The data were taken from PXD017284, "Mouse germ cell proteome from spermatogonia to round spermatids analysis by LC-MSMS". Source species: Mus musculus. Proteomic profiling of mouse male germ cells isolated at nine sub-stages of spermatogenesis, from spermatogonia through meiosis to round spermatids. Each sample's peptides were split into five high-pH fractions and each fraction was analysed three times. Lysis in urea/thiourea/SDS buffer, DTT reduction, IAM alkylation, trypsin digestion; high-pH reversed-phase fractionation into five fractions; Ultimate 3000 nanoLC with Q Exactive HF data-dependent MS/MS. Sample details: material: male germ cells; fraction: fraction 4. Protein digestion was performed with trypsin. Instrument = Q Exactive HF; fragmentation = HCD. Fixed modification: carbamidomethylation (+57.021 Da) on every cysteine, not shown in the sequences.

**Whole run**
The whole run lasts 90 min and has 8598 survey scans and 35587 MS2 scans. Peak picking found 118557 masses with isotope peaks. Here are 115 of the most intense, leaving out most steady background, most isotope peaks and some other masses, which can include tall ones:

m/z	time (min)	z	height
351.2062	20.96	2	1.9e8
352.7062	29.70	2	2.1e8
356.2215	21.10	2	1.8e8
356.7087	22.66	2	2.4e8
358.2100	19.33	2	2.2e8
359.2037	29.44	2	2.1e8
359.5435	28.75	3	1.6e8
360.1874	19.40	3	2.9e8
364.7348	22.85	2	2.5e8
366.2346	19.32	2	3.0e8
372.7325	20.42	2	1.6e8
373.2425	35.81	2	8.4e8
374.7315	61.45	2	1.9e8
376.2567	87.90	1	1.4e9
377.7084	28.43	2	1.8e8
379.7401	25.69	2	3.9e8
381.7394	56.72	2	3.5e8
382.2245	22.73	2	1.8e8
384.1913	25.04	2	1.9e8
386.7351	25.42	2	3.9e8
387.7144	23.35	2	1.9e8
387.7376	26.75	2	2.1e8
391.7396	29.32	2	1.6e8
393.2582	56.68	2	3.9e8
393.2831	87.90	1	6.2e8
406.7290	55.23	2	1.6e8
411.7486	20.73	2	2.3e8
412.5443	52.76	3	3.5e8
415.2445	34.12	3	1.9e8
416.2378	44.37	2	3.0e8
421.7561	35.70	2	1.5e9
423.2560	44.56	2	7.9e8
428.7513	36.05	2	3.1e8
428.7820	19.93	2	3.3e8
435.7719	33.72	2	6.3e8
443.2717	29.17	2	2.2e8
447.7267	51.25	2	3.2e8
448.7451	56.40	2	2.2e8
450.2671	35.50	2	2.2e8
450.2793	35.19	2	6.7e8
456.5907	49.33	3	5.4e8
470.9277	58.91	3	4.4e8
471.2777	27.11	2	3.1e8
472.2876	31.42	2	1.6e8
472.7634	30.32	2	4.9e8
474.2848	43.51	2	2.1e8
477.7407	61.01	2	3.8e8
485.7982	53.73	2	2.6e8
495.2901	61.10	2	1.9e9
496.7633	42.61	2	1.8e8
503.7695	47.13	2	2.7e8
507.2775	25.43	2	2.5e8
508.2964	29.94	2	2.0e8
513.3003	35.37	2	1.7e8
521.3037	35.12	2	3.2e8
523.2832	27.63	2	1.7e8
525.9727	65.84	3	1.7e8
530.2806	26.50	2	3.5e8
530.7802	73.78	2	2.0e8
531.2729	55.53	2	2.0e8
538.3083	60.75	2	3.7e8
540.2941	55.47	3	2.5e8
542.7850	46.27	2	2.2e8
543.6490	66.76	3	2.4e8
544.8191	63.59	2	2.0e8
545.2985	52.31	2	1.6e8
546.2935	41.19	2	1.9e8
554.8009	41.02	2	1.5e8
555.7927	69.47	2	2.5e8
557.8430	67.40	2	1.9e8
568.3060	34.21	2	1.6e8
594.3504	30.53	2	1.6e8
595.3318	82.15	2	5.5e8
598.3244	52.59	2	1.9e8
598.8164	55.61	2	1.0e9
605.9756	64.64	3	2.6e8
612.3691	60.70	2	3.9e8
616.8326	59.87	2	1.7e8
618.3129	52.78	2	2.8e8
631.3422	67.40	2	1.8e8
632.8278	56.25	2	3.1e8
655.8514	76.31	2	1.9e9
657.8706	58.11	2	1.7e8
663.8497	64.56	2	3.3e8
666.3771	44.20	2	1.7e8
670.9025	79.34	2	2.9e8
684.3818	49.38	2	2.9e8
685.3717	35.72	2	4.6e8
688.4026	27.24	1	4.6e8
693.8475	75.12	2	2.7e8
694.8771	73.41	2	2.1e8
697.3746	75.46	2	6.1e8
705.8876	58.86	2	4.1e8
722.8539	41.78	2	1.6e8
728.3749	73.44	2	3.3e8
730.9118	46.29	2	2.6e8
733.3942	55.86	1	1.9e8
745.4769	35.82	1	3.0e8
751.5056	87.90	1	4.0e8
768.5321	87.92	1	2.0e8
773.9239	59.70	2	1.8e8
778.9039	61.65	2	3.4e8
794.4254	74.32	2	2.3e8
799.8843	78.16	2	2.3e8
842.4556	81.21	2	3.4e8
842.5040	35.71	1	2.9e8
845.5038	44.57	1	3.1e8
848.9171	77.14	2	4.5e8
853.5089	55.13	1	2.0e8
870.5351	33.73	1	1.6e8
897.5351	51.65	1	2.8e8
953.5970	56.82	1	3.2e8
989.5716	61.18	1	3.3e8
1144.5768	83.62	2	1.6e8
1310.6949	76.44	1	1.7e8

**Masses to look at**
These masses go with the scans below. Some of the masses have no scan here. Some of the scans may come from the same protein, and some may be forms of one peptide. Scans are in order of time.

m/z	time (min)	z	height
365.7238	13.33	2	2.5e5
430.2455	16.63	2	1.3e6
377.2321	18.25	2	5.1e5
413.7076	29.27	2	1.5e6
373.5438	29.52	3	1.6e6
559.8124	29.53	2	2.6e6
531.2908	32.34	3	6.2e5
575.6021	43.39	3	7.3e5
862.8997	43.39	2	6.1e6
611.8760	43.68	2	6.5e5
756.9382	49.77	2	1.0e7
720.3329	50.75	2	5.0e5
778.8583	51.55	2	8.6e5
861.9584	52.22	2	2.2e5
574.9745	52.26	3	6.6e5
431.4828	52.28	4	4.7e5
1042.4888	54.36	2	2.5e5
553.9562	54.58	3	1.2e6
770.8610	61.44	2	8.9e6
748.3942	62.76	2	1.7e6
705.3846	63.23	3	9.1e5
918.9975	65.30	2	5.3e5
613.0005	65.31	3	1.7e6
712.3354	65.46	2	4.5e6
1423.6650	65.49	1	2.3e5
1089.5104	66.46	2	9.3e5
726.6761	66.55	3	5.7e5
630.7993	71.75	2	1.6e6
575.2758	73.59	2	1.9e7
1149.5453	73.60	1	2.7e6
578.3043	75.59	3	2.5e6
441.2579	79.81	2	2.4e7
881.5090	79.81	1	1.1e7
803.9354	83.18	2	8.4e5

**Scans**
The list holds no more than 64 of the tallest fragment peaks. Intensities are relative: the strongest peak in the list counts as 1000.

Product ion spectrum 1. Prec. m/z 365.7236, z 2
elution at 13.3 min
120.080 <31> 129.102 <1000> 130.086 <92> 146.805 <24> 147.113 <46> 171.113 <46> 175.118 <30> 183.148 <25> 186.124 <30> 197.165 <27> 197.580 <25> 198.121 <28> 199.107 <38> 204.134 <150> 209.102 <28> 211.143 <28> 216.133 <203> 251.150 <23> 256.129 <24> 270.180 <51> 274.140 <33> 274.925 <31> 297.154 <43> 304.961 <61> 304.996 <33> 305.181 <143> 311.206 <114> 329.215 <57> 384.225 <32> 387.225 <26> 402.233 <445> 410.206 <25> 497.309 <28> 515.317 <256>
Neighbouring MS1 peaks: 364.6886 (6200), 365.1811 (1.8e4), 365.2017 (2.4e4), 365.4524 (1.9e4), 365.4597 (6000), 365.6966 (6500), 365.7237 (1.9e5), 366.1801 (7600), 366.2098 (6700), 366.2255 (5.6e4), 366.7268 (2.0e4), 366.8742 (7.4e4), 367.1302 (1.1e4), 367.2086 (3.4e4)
Assignment: SKLPTGK [confident]
Protein: Cytoplasmic dynein 1 light intermediate chain 1 (Dync1li1, Q8R1Q8)
Peak annotations:
- 129.102: y1-H2O
- 130.086: y1-NH3
- 147.113: y1
- 183.148: internal LP-CO
- 186.124: y2-H2O
- 198.121: b2-H2O
- 199.107: b2-NH3
- 204.134: y2
- 211.143: internal LP
- 216.133: b2
- 256.129: internal PTG
- 305.181: y3
- 311.206: b3-H2O
- 329.215: b3
- 384.225: y4-H2O
- 402.233: y4
- 497.309: y5-H2O
- 515.317: y5

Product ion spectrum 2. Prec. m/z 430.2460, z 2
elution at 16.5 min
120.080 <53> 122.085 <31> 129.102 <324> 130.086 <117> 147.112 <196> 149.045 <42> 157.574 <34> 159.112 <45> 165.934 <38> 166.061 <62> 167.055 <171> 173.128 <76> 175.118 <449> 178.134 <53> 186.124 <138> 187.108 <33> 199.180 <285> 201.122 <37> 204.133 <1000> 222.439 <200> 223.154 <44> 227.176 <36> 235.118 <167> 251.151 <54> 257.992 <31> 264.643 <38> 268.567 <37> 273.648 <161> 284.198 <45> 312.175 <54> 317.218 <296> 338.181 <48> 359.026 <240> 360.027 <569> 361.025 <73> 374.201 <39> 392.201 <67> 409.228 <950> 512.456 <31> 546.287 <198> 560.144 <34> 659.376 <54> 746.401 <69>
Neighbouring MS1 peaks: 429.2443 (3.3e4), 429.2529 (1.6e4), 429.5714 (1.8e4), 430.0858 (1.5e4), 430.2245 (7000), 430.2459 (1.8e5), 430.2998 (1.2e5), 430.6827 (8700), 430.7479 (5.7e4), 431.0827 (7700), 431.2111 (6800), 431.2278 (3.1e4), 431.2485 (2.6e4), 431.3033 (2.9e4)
Assignment: LSLHPHR [confident]
Protein: Scm polycomb group protein like 2 (Scml2, B1AVB2)
Peak annotations:
- 173.128: a2
- 175.118: y1
- 201.122: b2
- 273.648: y4²⁺
- 312.175: y2
- 338.181: internal SLH
- 392.201: y3-NH3
- 409.228: y3
- 546.287: y4
- 659.376: y5
- 746.401: y6

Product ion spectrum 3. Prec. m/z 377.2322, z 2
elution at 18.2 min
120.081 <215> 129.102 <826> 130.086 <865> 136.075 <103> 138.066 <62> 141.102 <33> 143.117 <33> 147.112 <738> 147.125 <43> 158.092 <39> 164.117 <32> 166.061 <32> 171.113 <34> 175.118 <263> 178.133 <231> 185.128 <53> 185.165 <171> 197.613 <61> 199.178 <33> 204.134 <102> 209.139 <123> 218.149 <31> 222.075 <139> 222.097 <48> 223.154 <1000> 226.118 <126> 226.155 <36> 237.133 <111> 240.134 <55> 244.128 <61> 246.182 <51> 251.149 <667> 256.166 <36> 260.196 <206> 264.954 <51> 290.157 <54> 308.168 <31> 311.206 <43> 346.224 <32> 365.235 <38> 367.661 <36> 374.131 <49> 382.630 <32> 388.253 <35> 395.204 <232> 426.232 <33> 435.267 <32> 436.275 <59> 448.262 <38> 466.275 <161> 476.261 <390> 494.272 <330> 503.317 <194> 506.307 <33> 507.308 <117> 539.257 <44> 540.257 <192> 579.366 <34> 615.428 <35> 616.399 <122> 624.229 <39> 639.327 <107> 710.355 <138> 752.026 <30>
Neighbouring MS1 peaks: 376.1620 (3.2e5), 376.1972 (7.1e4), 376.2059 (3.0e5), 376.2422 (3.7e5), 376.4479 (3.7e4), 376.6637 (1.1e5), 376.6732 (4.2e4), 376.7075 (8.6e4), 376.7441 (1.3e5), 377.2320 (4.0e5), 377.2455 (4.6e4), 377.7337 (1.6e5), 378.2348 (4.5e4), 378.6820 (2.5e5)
Assignment: HIGSVIK [confident]
Protein: BRCA2 and CDKN1A-interacting protein (Bccip, Q9CWI3)
Peak annotations:
- 129.102: y1-H2O
- 130.086: y1-NH3
- 143.117: internal IG-CO
- 147.112: y1
- 171.113: internal IG
- 223.154: a2
- 226.118: internal GSV-H2O
- 244.128: internal GSV
- 251.149: b2
- 260.196: y2
- 290.157: b3-H2O
- 308.168: b3
- 395.204: b4
- 466.275: a5
- 476.261: b5-H2O
- 494.272: b5
- 503.317: y5
- 616.399: y6

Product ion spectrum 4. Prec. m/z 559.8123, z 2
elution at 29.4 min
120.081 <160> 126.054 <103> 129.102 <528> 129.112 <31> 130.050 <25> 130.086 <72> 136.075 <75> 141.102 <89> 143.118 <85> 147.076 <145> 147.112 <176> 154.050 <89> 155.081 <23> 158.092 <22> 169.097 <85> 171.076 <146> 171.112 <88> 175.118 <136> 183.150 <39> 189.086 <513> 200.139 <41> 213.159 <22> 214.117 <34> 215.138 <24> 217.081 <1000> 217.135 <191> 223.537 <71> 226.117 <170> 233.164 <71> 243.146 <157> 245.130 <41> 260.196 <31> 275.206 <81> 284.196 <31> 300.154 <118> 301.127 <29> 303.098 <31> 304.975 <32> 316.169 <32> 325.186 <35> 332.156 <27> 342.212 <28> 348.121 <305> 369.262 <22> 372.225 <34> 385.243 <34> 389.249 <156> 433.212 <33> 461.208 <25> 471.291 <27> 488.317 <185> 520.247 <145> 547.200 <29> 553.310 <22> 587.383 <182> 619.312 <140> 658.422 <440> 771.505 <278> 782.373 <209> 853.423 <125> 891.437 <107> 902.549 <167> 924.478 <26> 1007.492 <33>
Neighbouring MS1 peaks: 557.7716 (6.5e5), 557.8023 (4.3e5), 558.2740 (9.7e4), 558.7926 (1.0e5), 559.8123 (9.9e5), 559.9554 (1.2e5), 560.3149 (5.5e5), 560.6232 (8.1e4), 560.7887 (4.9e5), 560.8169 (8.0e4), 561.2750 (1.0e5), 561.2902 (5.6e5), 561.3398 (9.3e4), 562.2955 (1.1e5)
Assignment: SEMLAVVNKK [confident]
Protein: MAGE family member B1 (Mageb1, Q60761)
Peak annotations:
- 129.102: y1-H2O
- 130.086: y1-NH3
- 143.118: internal AV-CO
- 147.112: y1
- 171.112: internal AV
- 189.086: a2
- 214.117: internal VN
- 217.081: b2
- 217.135: internal ML-CO
- 243.146: internal NK
- 245.130: internal ML
- 275.206: y2
- 284.196: internal LAV
- 316.169: internal MLA
- 342.212: internal VNK
- 348.121: b3
- 372.225: y3-NH3
- 389.249: y3
- 433.212: a4
- 461.208: b4
- 471.291: y4-NH3
- 488.317: y4
- 587.383: y5
- 658.422: y6
- 771.505: y7
- 902.549: y8

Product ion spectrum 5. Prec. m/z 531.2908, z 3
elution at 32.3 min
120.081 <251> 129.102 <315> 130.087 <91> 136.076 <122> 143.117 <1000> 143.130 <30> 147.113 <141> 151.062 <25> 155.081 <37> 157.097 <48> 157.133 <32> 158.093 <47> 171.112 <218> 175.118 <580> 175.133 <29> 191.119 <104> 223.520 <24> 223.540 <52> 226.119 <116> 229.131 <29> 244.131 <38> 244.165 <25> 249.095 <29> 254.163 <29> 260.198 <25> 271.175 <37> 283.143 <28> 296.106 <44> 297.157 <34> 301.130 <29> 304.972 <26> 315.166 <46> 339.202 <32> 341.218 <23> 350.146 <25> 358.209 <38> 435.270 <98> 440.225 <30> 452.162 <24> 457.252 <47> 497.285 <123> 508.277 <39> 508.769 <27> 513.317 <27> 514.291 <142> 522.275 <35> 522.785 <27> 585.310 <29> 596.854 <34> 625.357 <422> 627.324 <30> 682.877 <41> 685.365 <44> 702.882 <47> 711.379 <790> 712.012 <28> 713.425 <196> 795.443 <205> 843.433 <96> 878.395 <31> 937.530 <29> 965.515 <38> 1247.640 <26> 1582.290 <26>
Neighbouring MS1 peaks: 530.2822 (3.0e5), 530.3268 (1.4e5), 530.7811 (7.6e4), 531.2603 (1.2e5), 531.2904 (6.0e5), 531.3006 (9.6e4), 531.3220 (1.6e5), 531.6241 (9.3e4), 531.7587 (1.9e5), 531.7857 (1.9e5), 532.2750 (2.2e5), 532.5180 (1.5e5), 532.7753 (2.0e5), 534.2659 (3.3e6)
Assignment: AVGN(deam)GIQRPLGAPGQR [likely]
Protein: BRCA2 and CDKN1A-interacting protein (Bccip, Q9CWI3), if the peptide is right
Peak annotations:
- 129.102: internal VG-CO
- 143.117: a2
- 155.081: internal PG
- 157.097: internal VG
- 158.093: y1-NH3
- 171.112: b2
- 175.118: y1
- 226.119: internal GAP
- 229.131: y4²⁺
- 254.163: internal RP
- 339.202: internal PLGA
- 440.225: y4-NH3
- 457.252: y4
- 585.310: y6
- 596.854: y11²⁺
- 625.357: y12²⁺
- 682.877: y13²⁺
- 711.379: y14²⁺
- 795.443: y8

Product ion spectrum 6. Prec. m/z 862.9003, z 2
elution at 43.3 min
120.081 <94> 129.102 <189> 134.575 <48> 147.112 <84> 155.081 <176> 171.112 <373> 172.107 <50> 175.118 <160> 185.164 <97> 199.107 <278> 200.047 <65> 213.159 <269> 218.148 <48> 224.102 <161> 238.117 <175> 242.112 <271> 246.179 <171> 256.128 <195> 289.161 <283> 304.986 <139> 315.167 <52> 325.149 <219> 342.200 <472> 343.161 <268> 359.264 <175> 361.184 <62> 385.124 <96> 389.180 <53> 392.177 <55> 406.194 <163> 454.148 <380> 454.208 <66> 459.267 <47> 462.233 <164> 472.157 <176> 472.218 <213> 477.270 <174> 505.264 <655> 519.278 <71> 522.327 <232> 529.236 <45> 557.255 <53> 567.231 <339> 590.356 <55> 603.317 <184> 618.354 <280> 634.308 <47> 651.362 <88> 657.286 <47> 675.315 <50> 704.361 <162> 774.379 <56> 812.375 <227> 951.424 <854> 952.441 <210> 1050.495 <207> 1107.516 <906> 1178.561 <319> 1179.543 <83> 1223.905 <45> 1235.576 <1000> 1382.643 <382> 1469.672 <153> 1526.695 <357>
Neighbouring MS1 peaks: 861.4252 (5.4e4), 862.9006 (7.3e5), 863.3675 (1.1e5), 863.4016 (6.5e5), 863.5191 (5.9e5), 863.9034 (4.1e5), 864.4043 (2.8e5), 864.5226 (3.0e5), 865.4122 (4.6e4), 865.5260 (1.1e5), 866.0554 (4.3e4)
Assignment: TPGSFGAGVSCTGSGIGGR [confident]
Protein: MAGE family member B1 (Mageb1, Q60761)
Peak annotations:
- 120.081: F immonium
- 155.081: internal PG
- 171.112: a2
- 175.118: y1
- 199.107: b2
- 224.102: internal PGS-H2O
- 238.117: b3-H2O
- 242.112: internal PGS
- 256.128: b3
- 289.161: y3
- 315.167: a4
- 325.149: b4-H2O
- 343.161: b4
- 389.180: internal PGSF
- 459.267: y5
- 472.218: b5-H2O
- 529.236: b6-H2O
- 603.317: y7
- 704.361: y8
- 774.379: b9
- 812.375: y18²⁺
- 951.424: y10
- 1050.495: y11
- 1107.516: y12
- 1178.561: y13
- 1235.576: y14
- 1382.643: y15
- 1469.672: y16
- 1526.695: y17

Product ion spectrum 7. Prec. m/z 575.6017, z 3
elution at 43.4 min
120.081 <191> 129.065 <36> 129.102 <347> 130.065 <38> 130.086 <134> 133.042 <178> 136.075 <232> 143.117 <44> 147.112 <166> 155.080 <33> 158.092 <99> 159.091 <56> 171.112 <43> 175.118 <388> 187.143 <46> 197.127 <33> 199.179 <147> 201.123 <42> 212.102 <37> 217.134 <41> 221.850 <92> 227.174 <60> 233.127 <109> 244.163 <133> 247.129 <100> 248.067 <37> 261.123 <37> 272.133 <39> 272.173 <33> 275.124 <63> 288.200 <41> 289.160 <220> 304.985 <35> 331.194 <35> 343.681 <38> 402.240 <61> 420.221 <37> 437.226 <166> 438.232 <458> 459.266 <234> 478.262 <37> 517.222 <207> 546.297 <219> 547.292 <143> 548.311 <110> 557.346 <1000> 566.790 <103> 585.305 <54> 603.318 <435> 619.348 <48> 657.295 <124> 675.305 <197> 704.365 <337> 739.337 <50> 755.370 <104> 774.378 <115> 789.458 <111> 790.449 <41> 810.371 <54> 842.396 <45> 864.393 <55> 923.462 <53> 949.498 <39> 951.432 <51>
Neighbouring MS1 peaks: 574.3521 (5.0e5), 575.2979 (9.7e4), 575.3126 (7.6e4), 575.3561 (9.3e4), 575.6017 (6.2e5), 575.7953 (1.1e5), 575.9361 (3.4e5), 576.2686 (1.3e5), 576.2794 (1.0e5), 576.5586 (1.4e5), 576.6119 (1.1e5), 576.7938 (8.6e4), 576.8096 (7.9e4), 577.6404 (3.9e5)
The same neutral mass as scan 6, in a different charge state and at about the same time. Shared peaks include that scan's b9, y1, y3, y5, y7, y8 and y10.
Assignment: TPGSFGAGVSCTGSGIGGR [confident]
Protein: MAGE family member B1 (Mageb1, Q60761)
Peak annotations:
- 120.081: F immonium
- 133.042: C(cam) immonium
- 158.092: y1-NH3
- 171.112: a2
- 175.118: y1
- 272.133: y3-NH3
- 289.160: y3
- 343.681: y8-H2O²⁺
- 402.240: y4
- 459.266: y5
- 546.297: y6
- 585.305: y7-H2O
- 603.318: y7
- 657.295: b8-H2O
- 675.305: b8
- 704.365: y8
- 774.378: b9
- 864.393: y9
- 951.432: y10

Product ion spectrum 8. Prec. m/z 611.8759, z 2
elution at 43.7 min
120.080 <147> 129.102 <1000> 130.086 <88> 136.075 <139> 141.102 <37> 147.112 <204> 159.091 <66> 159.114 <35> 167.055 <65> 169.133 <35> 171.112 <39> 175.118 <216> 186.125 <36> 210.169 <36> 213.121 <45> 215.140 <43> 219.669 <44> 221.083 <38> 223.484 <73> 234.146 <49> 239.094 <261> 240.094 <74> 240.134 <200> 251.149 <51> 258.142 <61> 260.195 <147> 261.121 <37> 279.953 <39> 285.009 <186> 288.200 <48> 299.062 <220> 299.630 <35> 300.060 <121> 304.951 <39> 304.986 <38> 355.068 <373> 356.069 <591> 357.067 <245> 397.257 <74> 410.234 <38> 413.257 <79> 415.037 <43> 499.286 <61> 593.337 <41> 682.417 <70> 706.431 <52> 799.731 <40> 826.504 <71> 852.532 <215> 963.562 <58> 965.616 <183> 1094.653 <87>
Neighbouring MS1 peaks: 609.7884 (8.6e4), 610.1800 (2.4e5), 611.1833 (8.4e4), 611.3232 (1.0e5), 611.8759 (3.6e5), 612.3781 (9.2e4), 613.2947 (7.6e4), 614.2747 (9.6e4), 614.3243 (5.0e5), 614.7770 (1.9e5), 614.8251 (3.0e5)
Assignment: KVVHIESGIIK [likely]
Protein: Heat shock factor protein 2 (Hsf2, P38533), if the peptide is right
Peak annotations:
- 129.102: y1-H2O
- 130.086: y1-NH3
- 147.112: y1
- 260.195: y2
- 706.431: b6
- 963.562: b9
- 1094.653: y10

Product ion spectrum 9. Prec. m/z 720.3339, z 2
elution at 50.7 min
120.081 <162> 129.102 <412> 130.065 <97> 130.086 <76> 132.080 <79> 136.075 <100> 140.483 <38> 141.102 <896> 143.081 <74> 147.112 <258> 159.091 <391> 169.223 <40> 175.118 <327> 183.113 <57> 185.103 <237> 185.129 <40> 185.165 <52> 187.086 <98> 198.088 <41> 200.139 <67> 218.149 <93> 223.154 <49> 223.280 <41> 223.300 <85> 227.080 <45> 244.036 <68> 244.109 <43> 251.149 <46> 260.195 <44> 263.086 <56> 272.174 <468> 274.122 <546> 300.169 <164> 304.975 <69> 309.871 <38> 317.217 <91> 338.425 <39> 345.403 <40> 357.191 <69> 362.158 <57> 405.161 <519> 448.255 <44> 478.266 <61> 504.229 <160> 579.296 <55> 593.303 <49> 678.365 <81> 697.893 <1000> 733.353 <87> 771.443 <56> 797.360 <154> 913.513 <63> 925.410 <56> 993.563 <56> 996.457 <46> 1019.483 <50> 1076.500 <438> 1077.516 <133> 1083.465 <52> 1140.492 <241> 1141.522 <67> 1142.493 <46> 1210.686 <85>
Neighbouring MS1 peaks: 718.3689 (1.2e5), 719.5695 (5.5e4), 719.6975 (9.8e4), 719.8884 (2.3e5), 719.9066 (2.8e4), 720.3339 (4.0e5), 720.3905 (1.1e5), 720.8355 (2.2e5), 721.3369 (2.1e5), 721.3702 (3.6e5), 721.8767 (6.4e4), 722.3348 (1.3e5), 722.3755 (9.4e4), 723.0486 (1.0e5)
Assignment: IWGSAQGM(ox)DSMLK [confident]
Protein: Chromodomain Y-like protein (Cdyl, Q9WTK2)
Peak annotations:
- 129.102: y1-H2O
- 130.086: y1-NH3
- 147.112: y1
- 159.091: W immonium
- 260.195: y2
- 272.174: a2
- 300.169: b2
- 357.191: b3
- 362.158: y6-NH3²⁺
- 478.266: y4
- 593.303: y5
- 733.353: y7-CH4SO
- 797.360: y7
- 925.410: y8
- 996.457: y9
- 1019.483: y10-CH4SO
- 1076.500: y11-CH4SO
- 1083.465: y10
- 1140.492: y11

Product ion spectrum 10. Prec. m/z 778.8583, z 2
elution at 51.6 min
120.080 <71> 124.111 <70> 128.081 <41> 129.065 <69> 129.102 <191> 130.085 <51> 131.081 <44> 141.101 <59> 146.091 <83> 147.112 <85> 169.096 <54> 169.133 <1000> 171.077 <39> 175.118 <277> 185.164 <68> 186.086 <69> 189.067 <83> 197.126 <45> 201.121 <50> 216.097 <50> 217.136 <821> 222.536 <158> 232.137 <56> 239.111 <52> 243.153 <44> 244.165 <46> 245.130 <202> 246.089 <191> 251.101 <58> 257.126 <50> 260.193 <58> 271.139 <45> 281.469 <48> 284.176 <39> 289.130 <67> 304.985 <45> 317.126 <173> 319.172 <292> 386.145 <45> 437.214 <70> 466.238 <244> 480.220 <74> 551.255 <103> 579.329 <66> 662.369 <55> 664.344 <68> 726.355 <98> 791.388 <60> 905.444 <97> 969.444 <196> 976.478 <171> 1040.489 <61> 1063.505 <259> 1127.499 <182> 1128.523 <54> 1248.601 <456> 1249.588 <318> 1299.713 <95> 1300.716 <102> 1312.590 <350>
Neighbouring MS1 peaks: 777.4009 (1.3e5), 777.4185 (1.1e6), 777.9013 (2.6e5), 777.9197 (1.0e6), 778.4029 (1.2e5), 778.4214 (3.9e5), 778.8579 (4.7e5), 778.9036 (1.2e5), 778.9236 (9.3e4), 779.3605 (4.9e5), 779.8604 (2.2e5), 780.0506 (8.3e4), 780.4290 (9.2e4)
Assignment: IMGGASANEM(ox)LFSGR [confident]
Protein: Chromodomain Y-like protein (Cdyl, Q9WTK2)
Peak annotations:
- 120.080: F immonium
- 175.118: y1
- 186.086: internal GGA
- 216.097: internal GAS
- 217.136: a2
- 232.137: y2
- 245.130: b2
- 246.089: internal MGG
- 317.126: internal MGGA
- 319.172: y3
- 466.238: y4
- 579.329: y5
- 726.355: y6
- 905.444: y8-CH4SO
- 969.444: y8
- 976.478: y9-CH4SO
- 1040.489: y9
- 1063.505: y10-CH4SO
- 1127.499: y10
- 1312.590: y13

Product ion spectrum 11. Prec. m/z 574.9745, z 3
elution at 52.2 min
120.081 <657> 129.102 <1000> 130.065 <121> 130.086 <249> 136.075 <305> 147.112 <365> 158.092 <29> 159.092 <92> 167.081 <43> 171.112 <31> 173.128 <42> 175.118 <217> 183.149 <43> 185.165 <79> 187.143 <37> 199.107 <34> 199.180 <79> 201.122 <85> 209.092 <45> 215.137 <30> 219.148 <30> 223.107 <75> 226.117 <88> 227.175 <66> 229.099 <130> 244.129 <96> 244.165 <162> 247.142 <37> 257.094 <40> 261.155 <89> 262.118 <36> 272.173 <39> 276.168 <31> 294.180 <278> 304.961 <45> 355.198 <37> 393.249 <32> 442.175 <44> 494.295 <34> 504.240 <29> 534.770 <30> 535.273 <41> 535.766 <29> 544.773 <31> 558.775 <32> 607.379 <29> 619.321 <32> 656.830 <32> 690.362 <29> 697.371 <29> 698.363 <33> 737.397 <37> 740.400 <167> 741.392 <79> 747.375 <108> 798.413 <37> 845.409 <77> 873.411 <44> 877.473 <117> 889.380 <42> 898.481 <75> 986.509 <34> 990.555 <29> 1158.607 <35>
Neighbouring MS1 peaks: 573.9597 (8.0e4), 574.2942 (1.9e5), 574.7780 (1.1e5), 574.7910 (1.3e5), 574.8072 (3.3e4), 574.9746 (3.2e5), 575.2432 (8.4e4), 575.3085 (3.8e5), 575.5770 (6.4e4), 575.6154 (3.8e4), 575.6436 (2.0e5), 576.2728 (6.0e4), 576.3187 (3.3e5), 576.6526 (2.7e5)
Assignment: KDPDRGYGAGVITVFK [probable]
Protein: ADP-ribosylhydrolase ARH3 (Adprs, Q8CG72)
Peak annotations:
- 120.081: F immonium
- 129.102: y1-H2O
- 130.086: y1-NH3
- 136.075: Y immonium
- 147.112: y1
- 226.117: b2-H2O
- 244.129: b2
- 276.168: y2-H2O
- 294.180: y2
- 393.249: y3
- 494.295: y4
- 558.775: b11²⁺
- 607.379: y5
- 656.830: b13-H2O²⁺
- 740.400: y14²⁺

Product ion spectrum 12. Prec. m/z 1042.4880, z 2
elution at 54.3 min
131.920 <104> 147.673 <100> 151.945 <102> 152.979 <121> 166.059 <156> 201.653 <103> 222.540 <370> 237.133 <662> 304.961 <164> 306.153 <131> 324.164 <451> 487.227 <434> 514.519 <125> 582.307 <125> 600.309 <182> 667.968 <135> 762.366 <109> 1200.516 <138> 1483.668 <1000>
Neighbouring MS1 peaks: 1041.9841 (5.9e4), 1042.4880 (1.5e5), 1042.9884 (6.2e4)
Assignment: VHSYLPWHNSTPESWSR as its M+1 isotope [probable]
Protein: Testis-expressed protein 19.2 (Tex19.2, Q9D5S1)
Peak annotations:
- 237.133: b2
- 306.153: b3-H2O
- 324.164: b3
- 487.227: b4
- 600.309: b5
- 1483.668: y12

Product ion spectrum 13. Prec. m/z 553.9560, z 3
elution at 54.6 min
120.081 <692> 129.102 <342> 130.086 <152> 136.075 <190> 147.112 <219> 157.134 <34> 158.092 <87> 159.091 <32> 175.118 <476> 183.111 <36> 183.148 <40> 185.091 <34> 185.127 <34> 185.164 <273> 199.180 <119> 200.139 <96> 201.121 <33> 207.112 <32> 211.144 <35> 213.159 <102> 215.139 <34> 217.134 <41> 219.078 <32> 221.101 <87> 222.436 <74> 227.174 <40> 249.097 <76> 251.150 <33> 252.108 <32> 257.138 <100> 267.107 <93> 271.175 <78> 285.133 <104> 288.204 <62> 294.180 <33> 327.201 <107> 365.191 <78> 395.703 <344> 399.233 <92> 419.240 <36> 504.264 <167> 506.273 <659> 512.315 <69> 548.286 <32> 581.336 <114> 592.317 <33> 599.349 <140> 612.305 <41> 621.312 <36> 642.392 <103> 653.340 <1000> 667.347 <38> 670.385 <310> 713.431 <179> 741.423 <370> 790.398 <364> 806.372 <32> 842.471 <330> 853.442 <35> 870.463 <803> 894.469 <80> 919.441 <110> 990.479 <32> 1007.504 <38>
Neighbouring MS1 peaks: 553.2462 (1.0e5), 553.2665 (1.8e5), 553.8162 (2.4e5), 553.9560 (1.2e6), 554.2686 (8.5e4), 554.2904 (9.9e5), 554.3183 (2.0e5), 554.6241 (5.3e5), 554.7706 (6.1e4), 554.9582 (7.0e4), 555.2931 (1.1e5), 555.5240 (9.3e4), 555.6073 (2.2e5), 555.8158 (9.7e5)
Assignment: REIISAAEHFSMIR [likely]; alternatively REILSAAEHFSMIR [unlikely]
Leucine and isoleucine cannot be told apart here.
Protein: Mex3 RNA binding family member A (Mex3a, G3UYU0) (or a close relative)
Peak annotations (best match):
- 120.081: F immonium
- 158.092: y1-NH3
- 175.118: y1
- 183.111: internal IS-H2O
- 199.180: internal II-CO
- 201.121: internal IS
- 219.078: internal SM
- 227.174: internal II
- 249.097: internal EH-H2O
- 257.138: internal HF-CO
- 267.107: internal EH
- 271.175: y2-NH3
- 285.133: internal HF
- 288.204: y2
- 395.703: y6²⁺
- 399.233: b3
- 419.240: y3
- 504.264: b9²⁺
- 506.273: y4
- 512.315: b4
- 548.286: precursor-NH3³⁺
- 581.336: b5-H2O
- 599.349: b5
- 612.305: b11-H2O²⁺
- 621.312: b11²⁺
- 642.392: a6
- 653.340: y5
- 670.385: b6
- 713.431: a7
- 741.423: b7
- 790.398: y6
- 842.471: a8
- 853.442: b8-NH3
- 870.463: b8
- 919.441: y7
- 990.479: y8

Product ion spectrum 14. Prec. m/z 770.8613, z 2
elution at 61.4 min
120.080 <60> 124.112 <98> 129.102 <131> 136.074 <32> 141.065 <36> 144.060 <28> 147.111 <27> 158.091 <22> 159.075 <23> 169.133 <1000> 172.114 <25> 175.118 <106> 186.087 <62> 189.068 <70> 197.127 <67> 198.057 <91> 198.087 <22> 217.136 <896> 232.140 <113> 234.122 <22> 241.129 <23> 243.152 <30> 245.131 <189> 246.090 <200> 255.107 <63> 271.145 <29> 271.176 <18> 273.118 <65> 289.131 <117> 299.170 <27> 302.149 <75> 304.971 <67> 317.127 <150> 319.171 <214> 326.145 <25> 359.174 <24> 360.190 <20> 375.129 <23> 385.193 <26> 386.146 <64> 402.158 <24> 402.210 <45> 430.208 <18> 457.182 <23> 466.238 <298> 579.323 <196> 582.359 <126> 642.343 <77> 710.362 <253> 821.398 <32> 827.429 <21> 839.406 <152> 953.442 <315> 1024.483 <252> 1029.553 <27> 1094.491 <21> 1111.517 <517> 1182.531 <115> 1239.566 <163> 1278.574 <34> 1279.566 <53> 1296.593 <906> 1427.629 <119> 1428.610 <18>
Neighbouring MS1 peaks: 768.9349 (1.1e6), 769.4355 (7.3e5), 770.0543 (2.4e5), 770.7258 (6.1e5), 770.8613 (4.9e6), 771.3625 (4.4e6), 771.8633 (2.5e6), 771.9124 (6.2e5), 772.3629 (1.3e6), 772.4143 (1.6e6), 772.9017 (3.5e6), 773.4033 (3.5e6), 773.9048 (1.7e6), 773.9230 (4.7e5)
Relative to scan 10, the neutral mass is about 15.99 Da lighter. Recurring here: that scan's b2, y1, y2, y3, y4 and y5. Shifted by that mass: scan 10's y6 to 710.362, y8 to 953.442, y9 to 1024.483, y10 to 1111.517, y13 to 1296.593.
Assignment: IMGGASANEMLFSGR [confident]
Protein: Chromodomain Y-like protein (Cdyl, Q9WTK2)
Peak annotations:
- 120.080: F immonium
- 141.065: internal AS-H2O
- 158.091: y1-NH3
- 159.075: internal AS
- 175.118: y1
- 186.087: internal AN
- 189.068: internal MG
- 217.136: a2
- 232.140: y2
- 245.131: b2
- 246.090: internal MGG
- 255.107: internal SAN-H2O
- 273.118: internal SAN
- 302.149: b3
- 317.127: internal MGGA
- 319.171: y3
- 359.174: b4
- 375.129: internal NEM
- 402.158: internal SANE
- 430.208: b5
- 466.238: y4
- 579.323: y5
- 710.362: y6
- 821.398: y7-H2O
- 839.406: y7
- 953.442: y8
- 1024.483: y9
- 1094.491: y10-NH3
- 1111.517: y10
- 1239.566: y12
- 1278.574: y13-H2O
- 1279.566: y13-NH3
- 1296.593: y13
- 1427.629: y14

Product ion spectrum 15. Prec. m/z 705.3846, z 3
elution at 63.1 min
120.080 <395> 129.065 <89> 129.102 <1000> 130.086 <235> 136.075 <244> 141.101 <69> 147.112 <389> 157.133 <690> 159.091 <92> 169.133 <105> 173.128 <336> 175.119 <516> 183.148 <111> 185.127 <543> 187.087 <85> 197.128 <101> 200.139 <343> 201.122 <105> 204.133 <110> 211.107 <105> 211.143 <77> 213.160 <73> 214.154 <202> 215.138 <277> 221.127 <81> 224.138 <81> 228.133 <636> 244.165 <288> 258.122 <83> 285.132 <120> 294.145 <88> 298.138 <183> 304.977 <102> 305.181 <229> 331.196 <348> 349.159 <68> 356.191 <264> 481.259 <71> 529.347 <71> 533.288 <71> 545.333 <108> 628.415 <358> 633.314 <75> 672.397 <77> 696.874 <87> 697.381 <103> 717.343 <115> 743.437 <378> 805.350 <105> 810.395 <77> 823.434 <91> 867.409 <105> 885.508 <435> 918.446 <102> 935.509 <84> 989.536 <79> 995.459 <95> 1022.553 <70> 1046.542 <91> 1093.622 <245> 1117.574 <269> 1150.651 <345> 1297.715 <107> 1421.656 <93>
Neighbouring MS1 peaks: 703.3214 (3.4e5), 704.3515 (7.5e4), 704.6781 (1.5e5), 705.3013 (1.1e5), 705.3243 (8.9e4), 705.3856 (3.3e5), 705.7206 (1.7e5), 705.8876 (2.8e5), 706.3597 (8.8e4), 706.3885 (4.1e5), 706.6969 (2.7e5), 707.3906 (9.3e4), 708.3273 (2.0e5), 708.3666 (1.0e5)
Assignment: VQQLPNHFGPGPVN(deam)VILQR [confident]
Protein: Scm polycomb group protein like 2 (Scml2, B1AVB2)
Peak annotations:
- 120.080: F immonium
- 175.119: y1
- 200.139: a2
- 211.107: b2-NH3
- 228.133: b2
- 349.159: internal PNH
- 356.191: b3
- 529.347: y4
- 628.415: y5
- 743.437: y6
- 823.434: y15²⁺
- 935.509: y17-NH3²⁺
- 1093.622: y10
- 1150.651: y11
- 1297.715: y12

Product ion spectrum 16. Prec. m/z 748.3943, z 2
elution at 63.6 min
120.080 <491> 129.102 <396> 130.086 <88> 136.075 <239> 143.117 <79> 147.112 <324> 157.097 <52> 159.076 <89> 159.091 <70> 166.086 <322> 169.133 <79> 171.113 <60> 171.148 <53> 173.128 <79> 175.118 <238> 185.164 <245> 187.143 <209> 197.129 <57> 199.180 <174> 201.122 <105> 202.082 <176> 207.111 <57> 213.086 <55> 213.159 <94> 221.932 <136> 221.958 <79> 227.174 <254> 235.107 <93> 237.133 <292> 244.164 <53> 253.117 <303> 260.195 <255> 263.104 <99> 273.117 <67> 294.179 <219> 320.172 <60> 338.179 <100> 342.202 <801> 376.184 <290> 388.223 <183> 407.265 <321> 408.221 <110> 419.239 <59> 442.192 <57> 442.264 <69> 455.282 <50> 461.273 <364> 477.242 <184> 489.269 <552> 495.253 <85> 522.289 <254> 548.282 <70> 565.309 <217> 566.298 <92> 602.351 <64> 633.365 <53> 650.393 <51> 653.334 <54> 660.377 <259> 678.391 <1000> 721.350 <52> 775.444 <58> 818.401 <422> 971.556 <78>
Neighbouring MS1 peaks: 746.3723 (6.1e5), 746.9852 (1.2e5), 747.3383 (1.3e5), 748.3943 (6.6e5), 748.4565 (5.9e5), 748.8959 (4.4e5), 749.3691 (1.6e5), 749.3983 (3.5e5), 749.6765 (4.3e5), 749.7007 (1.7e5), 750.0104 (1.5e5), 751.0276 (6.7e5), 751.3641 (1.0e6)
Assignment: VHTVQLPPVNSASF [confident]
Protein: Scm polycomb group protein like 2 (Scml2, B1AVB2)
Peak annotations:
- 120.080: F immonium
- 166.086: y1
- 235.107: y2-H2O
- 237.133: b2
- 253.117: y2
- 273.117: internal NSA
- 294.179: internal PPV
- 320.172: b3-H2O
- 338.179: b3
- 388.223: b7²⁺
- 407.265: internal LPPV
- 408.221: internal PPVN
- 419.239: b4-H2O
- 442.264: internal TVQL
- 495.253: internal PPVNS
- 548.282: b5-NH3
- 565.309: b5
- 650.393: a6
- 660.377: b6-H2O
- 678.391: b6
- 721.350: y7
- 775.444: b7
- 818.401: y8
- 971.556: b9

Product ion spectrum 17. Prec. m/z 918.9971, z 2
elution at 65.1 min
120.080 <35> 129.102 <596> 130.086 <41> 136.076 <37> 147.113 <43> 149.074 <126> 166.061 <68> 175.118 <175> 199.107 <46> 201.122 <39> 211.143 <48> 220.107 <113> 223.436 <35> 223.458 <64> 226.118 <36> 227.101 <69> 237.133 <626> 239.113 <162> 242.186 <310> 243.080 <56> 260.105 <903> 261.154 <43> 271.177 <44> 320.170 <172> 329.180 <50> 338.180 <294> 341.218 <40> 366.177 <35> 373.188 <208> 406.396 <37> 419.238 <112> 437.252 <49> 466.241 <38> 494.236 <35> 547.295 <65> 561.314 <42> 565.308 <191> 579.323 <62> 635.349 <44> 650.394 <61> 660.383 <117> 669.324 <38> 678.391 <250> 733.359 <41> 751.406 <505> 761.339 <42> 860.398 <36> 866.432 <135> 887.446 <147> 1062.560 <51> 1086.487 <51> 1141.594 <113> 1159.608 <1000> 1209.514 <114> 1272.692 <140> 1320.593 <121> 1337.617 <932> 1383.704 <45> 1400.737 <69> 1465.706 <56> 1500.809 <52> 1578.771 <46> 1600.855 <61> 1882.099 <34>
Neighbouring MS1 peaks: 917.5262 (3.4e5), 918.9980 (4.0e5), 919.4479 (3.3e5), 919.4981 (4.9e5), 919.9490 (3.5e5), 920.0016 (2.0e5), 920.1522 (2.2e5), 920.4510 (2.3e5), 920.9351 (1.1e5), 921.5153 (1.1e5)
Against scan 16, this peptide measures about 341.21 Da heavier. Recurring here: scan 16's b2, b3, b5 and b6. Moved by the same mass: that scan's y7 to 1062.560 (y10 here), y8 to 1159.608 (y11 here).
Assignment: VHTVQLPPVN(deam)SASFALR [confident]
Protein: Scm polycomb group protein like 2 (Scml2, B1AVB2)
Peak annotations:
- 120.080: F immonium
- 175.118: y1
- 201.122: internal TV
- 211.143: internal LP
- 237.133: b2
- 239.113: internal HT
- 271.177: y2-NH3
- 320.170: b3-H2O
- 329.180: internal TVQ
- 338.180: b3
- 341.218: internal VQL
- 419.238: b4-H2O
- 437.252: b4
- 466.241: internal HTVQ
- 547.295: b5-H2O
- 565.308: b5
- 650.394: a6
- 660.383: b6-H2O
- 678.391: b6
- 751.406: y7
- 866.432: y8
- 1062.560: y10
- 1141.594: y11-H2O
- 1159.608: y11
- 1272.692: y12
- 1383.704: y13-NH3
- 1400.737: y13
- 1600.855: y15

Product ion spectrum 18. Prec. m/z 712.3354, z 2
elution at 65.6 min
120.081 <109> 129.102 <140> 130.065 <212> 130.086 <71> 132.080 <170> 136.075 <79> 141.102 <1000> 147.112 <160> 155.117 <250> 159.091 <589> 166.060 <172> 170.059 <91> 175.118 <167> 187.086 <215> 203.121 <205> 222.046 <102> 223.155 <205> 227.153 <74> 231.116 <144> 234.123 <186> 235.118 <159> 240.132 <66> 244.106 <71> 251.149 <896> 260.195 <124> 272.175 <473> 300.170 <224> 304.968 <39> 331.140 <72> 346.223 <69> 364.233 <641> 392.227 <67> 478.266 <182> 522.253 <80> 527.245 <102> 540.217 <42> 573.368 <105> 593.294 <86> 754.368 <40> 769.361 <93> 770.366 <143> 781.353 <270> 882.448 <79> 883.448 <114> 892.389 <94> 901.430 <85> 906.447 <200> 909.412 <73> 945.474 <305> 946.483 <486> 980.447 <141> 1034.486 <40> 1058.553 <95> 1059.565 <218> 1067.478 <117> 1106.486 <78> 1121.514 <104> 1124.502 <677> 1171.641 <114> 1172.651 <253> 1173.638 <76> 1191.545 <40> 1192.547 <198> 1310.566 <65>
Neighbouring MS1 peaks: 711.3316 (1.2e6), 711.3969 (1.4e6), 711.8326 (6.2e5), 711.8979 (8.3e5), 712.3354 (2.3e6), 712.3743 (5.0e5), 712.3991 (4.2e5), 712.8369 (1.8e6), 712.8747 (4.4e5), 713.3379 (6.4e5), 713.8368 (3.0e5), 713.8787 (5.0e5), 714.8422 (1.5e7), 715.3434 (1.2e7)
Relative to scan 9, this peptide measures about 16.00 Da lighter. Recurring here: that scan's b2, y1, y2, y4 and y5. Shifted by that mass: scan 9's y7 to 781.353, y8 to 909.412, y9 to 980.447, y10 to 1067.478, y11 to 1124.502.
Assignment: IWGSAQGMDSMLK [confident]
Protein: Chromodomain Y-like protein (Cdyl, Q9WTK2)
Peak annotations:
- 129.102: y1-H2O
- 130.086: y1-NH3
- 147.112: y1
- 159.091: W immonium
- 260.195: y2
- 272.175: a2
- 300.170: b2
- 331.140: internal WGS
- 478.266: y4
- 593.294: y5
- 781.353: y7
- 892.389: y8-NH3
- 909.412: y8
- 980.447: y9
- 1067.478: y10
- 1106.486: y11-H2O
- 1124.502: y11

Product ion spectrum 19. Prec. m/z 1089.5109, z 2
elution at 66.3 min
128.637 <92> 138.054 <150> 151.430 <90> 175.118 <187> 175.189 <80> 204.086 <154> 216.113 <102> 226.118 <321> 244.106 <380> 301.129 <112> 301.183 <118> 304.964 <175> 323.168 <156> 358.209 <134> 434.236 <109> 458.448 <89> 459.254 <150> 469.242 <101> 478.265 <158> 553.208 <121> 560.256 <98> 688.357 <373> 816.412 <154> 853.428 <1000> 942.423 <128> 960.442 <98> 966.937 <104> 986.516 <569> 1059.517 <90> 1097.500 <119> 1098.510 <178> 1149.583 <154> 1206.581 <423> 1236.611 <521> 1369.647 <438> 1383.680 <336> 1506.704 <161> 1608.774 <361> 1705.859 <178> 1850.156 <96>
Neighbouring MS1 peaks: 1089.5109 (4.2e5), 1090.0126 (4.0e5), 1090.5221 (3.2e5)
Assignment: GWNDPPQFSYGLQTQTGGPK [confident]
Protein: Steroid receptor RNA activator 1 (Sra1, Q80VJ2)
Peak annotations:
- 216.113: a2
- 226.118: internal PQ
- 244.106: b2
- 301.129: internal WN
- 301.183: y3
- 323.168: internal PPQ
- 358.209: y4
- 459.254: y5
- 553.208: b5-NH3
- 688.357: y7
- 816.412: y8
- 853.428: y16²⁺
- 942.423: b8
- 986.516: y10
- 1149.583: y11
- 1236.611: y12
- 1383.680: y13
- 1608.774: y15
- 1705.859: y16

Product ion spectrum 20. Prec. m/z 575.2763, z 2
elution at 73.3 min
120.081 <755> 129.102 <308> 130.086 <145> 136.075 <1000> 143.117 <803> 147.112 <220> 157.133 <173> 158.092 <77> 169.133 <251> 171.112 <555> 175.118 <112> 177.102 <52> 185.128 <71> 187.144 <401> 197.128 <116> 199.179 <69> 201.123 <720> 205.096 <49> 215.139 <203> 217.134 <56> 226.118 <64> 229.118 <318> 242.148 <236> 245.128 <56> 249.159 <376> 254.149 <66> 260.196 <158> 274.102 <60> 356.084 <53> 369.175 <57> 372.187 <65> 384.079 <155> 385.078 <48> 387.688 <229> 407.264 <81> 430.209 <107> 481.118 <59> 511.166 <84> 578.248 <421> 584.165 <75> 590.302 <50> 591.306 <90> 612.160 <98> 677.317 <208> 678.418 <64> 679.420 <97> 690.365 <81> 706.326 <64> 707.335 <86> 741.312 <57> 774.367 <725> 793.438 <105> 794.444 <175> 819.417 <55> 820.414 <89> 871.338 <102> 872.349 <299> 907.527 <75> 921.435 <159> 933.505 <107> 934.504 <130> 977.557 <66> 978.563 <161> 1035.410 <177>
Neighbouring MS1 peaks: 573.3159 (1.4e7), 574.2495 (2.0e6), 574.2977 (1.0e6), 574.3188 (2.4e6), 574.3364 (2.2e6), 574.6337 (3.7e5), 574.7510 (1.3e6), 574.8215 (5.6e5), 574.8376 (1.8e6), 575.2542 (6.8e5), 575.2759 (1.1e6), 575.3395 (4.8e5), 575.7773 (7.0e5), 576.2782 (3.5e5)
Assignment: DIFPVGWCR [confident]
Protein: Scm polycomb group protein like 2 (Scml2, B1AVB2)
Peak annotations:
- 120.081: F immonium
- 158.092: y1-NH3
- 175.118: y1
- 201.123: a2
- 229.118: b2
- 254.149: internal PVG
- 387.688: y6²⁺
- 578.248: y4
- 677.317: y5
- 774.367: y6
- 921.435: y7

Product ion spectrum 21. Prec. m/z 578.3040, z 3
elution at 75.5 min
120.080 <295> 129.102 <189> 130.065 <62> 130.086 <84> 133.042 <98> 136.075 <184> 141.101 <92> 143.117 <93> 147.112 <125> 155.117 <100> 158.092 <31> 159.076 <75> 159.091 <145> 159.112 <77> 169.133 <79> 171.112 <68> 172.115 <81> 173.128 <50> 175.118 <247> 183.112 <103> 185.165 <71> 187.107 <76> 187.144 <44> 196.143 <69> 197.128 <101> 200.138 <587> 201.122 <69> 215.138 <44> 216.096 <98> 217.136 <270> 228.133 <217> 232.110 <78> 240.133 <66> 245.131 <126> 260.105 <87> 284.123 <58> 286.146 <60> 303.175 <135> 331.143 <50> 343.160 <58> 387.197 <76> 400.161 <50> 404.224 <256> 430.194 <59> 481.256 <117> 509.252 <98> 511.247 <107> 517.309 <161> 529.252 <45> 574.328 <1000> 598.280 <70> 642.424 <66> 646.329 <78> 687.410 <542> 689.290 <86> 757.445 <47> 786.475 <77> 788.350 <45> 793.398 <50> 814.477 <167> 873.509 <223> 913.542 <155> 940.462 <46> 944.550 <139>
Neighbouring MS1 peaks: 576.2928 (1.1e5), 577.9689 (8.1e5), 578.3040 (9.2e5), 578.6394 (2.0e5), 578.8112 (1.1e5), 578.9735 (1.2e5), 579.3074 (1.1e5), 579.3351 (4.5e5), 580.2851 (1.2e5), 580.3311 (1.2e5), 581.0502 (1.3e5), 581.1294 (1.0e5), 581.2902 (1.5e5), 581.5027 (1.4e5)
Assignment: NIDSVCVASVIGITGAR as its M+1 isotope [confident]
Protein: Scm polycomb group protein like 2 (Scml2, B1AVB2)
Peak annotations:
- 133.042: C(cam) immonium
- 143.117: internal VA-CO
- 158.092: y1-NH3
- 159.076: internal AS
- 159.112: internal SV-CO
- 171.112: internal VA
- 175.118: y1
- 187.107: internal SV
- 187.144: internal IT-CO
- 197.128: internal IT-H2O
- 200.138: a2
- 215.138: internal IT
- 228.133: b2
- 232.110: internal VC-CO
- 260.105: internal VC
- 286.146: y3-NH3
- 303.175: y3
- 331.143: internal CVA
- 343.160: b3
- 387.197: y4-NH3
- 404.224: y4
- 430.194: b4
- 511.247: b5-H2O
- 517.309: y5
- 529.252: b5
- 574.328: y6
- 687.410: y7
- 689.290: b6
- 786.475: y8
- 788.350: b7
- 873.509: y9
- 944.550: y10

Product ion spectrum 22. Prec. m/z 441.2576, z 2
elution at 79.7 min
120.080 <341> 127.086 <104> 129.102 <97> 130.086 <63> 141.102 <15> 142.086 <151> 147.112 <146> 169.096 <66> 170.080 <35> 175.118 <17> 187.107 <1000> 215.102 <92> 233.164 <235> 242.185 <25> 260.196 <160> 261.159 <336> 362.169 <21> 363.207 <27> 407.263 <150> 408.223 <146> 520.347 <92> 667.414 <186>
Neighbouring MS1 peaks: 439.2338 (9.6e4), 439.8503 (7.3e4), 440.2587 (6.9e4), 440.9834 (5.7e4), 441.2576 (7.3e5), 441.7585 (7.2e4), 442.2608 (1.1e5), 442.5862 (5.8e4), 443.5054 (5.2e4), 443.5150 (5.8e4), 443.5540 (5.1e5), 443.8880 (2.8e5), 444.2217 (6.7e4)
Assignment: DVFLFLK [confident]
Protein: Scm polycomb group protein like 2 (Scml2, B1AVB2)
Peak annotations:
- 120.080: F immonium
- 129.102: y1-H2O
- 130.086: y1-NH3
- 147.112: y1
- 187.107: a2
- 215.102: b2
- 233.164: internal FL-CO
- 242.185: y2-H2O
- 260.196: y2
- 261.159: internal FL
- 362.169: b3
- 407.263: y3
- 408.223: internal FLF
- 520.347: y4
- 667.414: y5

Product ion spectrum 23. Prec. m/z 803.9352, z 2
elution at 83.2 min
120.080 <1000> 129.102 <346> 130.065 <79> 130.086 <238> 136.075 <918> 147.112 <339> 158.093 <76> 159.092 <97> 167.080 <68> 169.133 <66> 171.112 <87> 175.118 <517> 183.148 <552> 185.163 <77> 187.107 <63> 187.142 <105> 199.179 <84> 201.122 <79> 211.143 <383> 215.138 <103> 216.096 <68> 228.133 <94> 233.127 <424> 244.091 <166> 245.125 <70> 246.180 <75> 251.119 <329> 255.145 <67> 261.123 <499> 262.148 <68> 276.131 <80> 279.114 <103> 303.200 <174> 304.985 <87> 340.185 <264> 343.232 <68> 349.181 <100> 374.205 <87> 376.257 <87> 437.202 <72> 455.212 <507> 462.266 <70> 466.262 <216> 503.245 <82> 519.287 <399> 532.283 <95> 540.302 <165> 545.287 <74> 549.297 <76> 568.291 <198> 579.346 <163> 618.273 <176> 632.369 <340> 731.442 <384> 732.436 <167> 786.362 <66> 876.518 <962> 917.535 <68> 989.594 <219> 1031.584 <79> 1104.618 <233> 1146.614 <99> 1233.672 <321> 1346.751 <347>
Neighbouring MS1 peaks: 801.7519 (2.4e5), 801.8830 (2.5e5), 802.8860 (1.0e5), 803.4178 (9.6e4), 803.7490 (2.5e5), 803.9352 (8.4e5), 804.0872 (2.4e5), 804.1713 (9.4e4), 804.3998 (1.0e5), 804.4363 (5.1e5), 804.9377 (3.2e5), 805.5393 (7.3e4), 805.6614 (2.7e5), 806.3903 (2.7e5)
Assignment: YPLEDLPSLLYGVK [confident]
Protein: Lysine-specific demethylase 5A (Kdm5a, Q3UXZ9)
Peak annotations:
- 129.102: y1-H2O
- 130.086: y1-NH3
- 136.075: Y immonium
- 147.112: y1
- 233.127: a2
- 246.180: y2
- 261.123: b2
- 303.200: y3
- 340.185: internal PLE
- 374.205: b3
- 455.212: internal PLED
- 466.262: y4
- 503.245: b4
- 568.291: internal PLEDL
- 579.346: y5
- 618.273: b5
- 876.518: y8
- 989.594: y9
- 1104.618: y10
- 1233.672: y11
- 1346.751: y12

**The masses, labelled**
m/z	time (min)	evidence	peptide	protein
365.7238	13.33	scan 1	SKLPTGK	Dync1li1
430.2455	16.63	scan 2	LSLHPHR	Scml2
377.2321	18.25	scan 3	HIGSVIK	Bccip
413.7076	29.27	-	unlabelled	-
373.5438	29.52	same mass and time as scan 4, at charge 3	SEMLAVVNKK	Mageb1
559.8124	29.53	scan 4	SEMLAVVNKK	Mageb1
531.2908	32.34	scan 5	AVGN(deam)GIQRPLGAPGQR (uncertain)	Bccip, if the peptide is right
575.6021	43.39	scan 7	TPGSFGAGVSCTGSGIGGR	Mageb1
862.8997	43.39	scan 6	TPGSFGAGVSCTGSGIGGR	Mageb1
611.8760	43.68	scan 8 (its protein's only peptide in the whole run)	KVVHIESGIIK (uncertain)	Hsf2, if the peptide is right (rests on one peptide)
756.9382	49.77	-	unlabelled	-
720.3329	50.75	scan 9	IWGSAQGM(ox)DSMLK	Cdyl
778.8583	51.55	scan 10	IMGGASANEM(ox)LFSGR	Cdyl
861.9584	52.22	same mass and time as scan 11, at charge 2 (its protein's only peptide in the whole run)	KDPDRGYGAGVITVFK	Adprs (rests on one peptide)
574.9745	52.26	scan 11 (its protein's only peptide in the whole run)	KDPDRGYGAGVITVFK	Adprs (rests on one peptide)
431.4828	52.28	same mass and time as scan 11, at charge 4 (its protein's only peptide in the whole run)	KDPDRGYGAGVITVFK	Adprs (rests on one peptide)
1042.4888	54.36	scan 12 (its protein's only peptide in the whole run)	VHSYLPWHNSTPESWSR as its M+1 isotope	Tex19.2 (rests on one peptide)
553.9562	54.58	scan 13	REIISAAEHFSMIR (I or L uncertain)	Mex3a (or a close relative)
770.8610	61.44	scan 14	IMGGASANEMLFSGR	Cdyl
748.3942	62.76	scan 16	VHTVQLPPVNSASF	Scml2
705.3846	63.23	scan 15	VQQLPNHFGPGPVN(deam)VILQR	Scml2
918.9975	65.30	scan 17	VHTVQLPPVN(deam)SASFALR	Scml2
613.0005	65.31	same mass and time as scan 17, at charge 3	VHTVQLPPVN(deam)SASFALR	Scml2
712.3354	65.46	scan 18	IWGSAQGMDSMLK	Cdyl
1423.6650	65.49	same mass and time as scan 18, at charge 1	IWGSAQGMDSMLK	Cdyl
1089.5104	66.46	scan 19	GWNDPPQFSYGLQTQTGGPK	Sra1
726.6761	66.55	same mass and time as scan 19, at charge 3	GWNDPPQFSYGLQTQTGGPK	Sra1
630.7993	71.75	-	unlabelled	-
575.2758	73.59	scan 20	DIFPVGWCR	Scml2
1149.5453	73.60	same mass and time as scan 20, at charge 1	DIFPVGWCR	Scml2
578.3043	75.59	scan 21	NIDSVCVASVIGITGAR as its M+1 isotope	Scml2
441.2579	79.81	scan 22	DVFLFLK	Scml2
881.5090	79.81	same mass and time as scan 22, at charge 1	DVFLFLK	Scml2
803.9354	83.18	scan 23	YPLEDLPSLLYGVK	Kdm5a

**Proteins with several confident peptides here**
- Scans 2, 15, 16, 17, 20, 21 and 22: 7 peptides of Scm polycomb group protein like 2 (Scml2, B1AVB2). These scans cover residues 115-131, 262-270, 679-697, 711-717, 734-750 and 802-808 of its 827 residues.
- Scans 4, 6 and 7: 2 peptides of MAGE family member B1 (Mageb1, Q60761). These scans cover residues 106-124 and 176-185 of its 380 residues.
- Scans 9, 10, 14 and 18: 2 peptides of Chromodomain Y-like protein (Cdyl, Q9WTK2). These scans cover residues 488-502 and 572-584 of its 593 residues.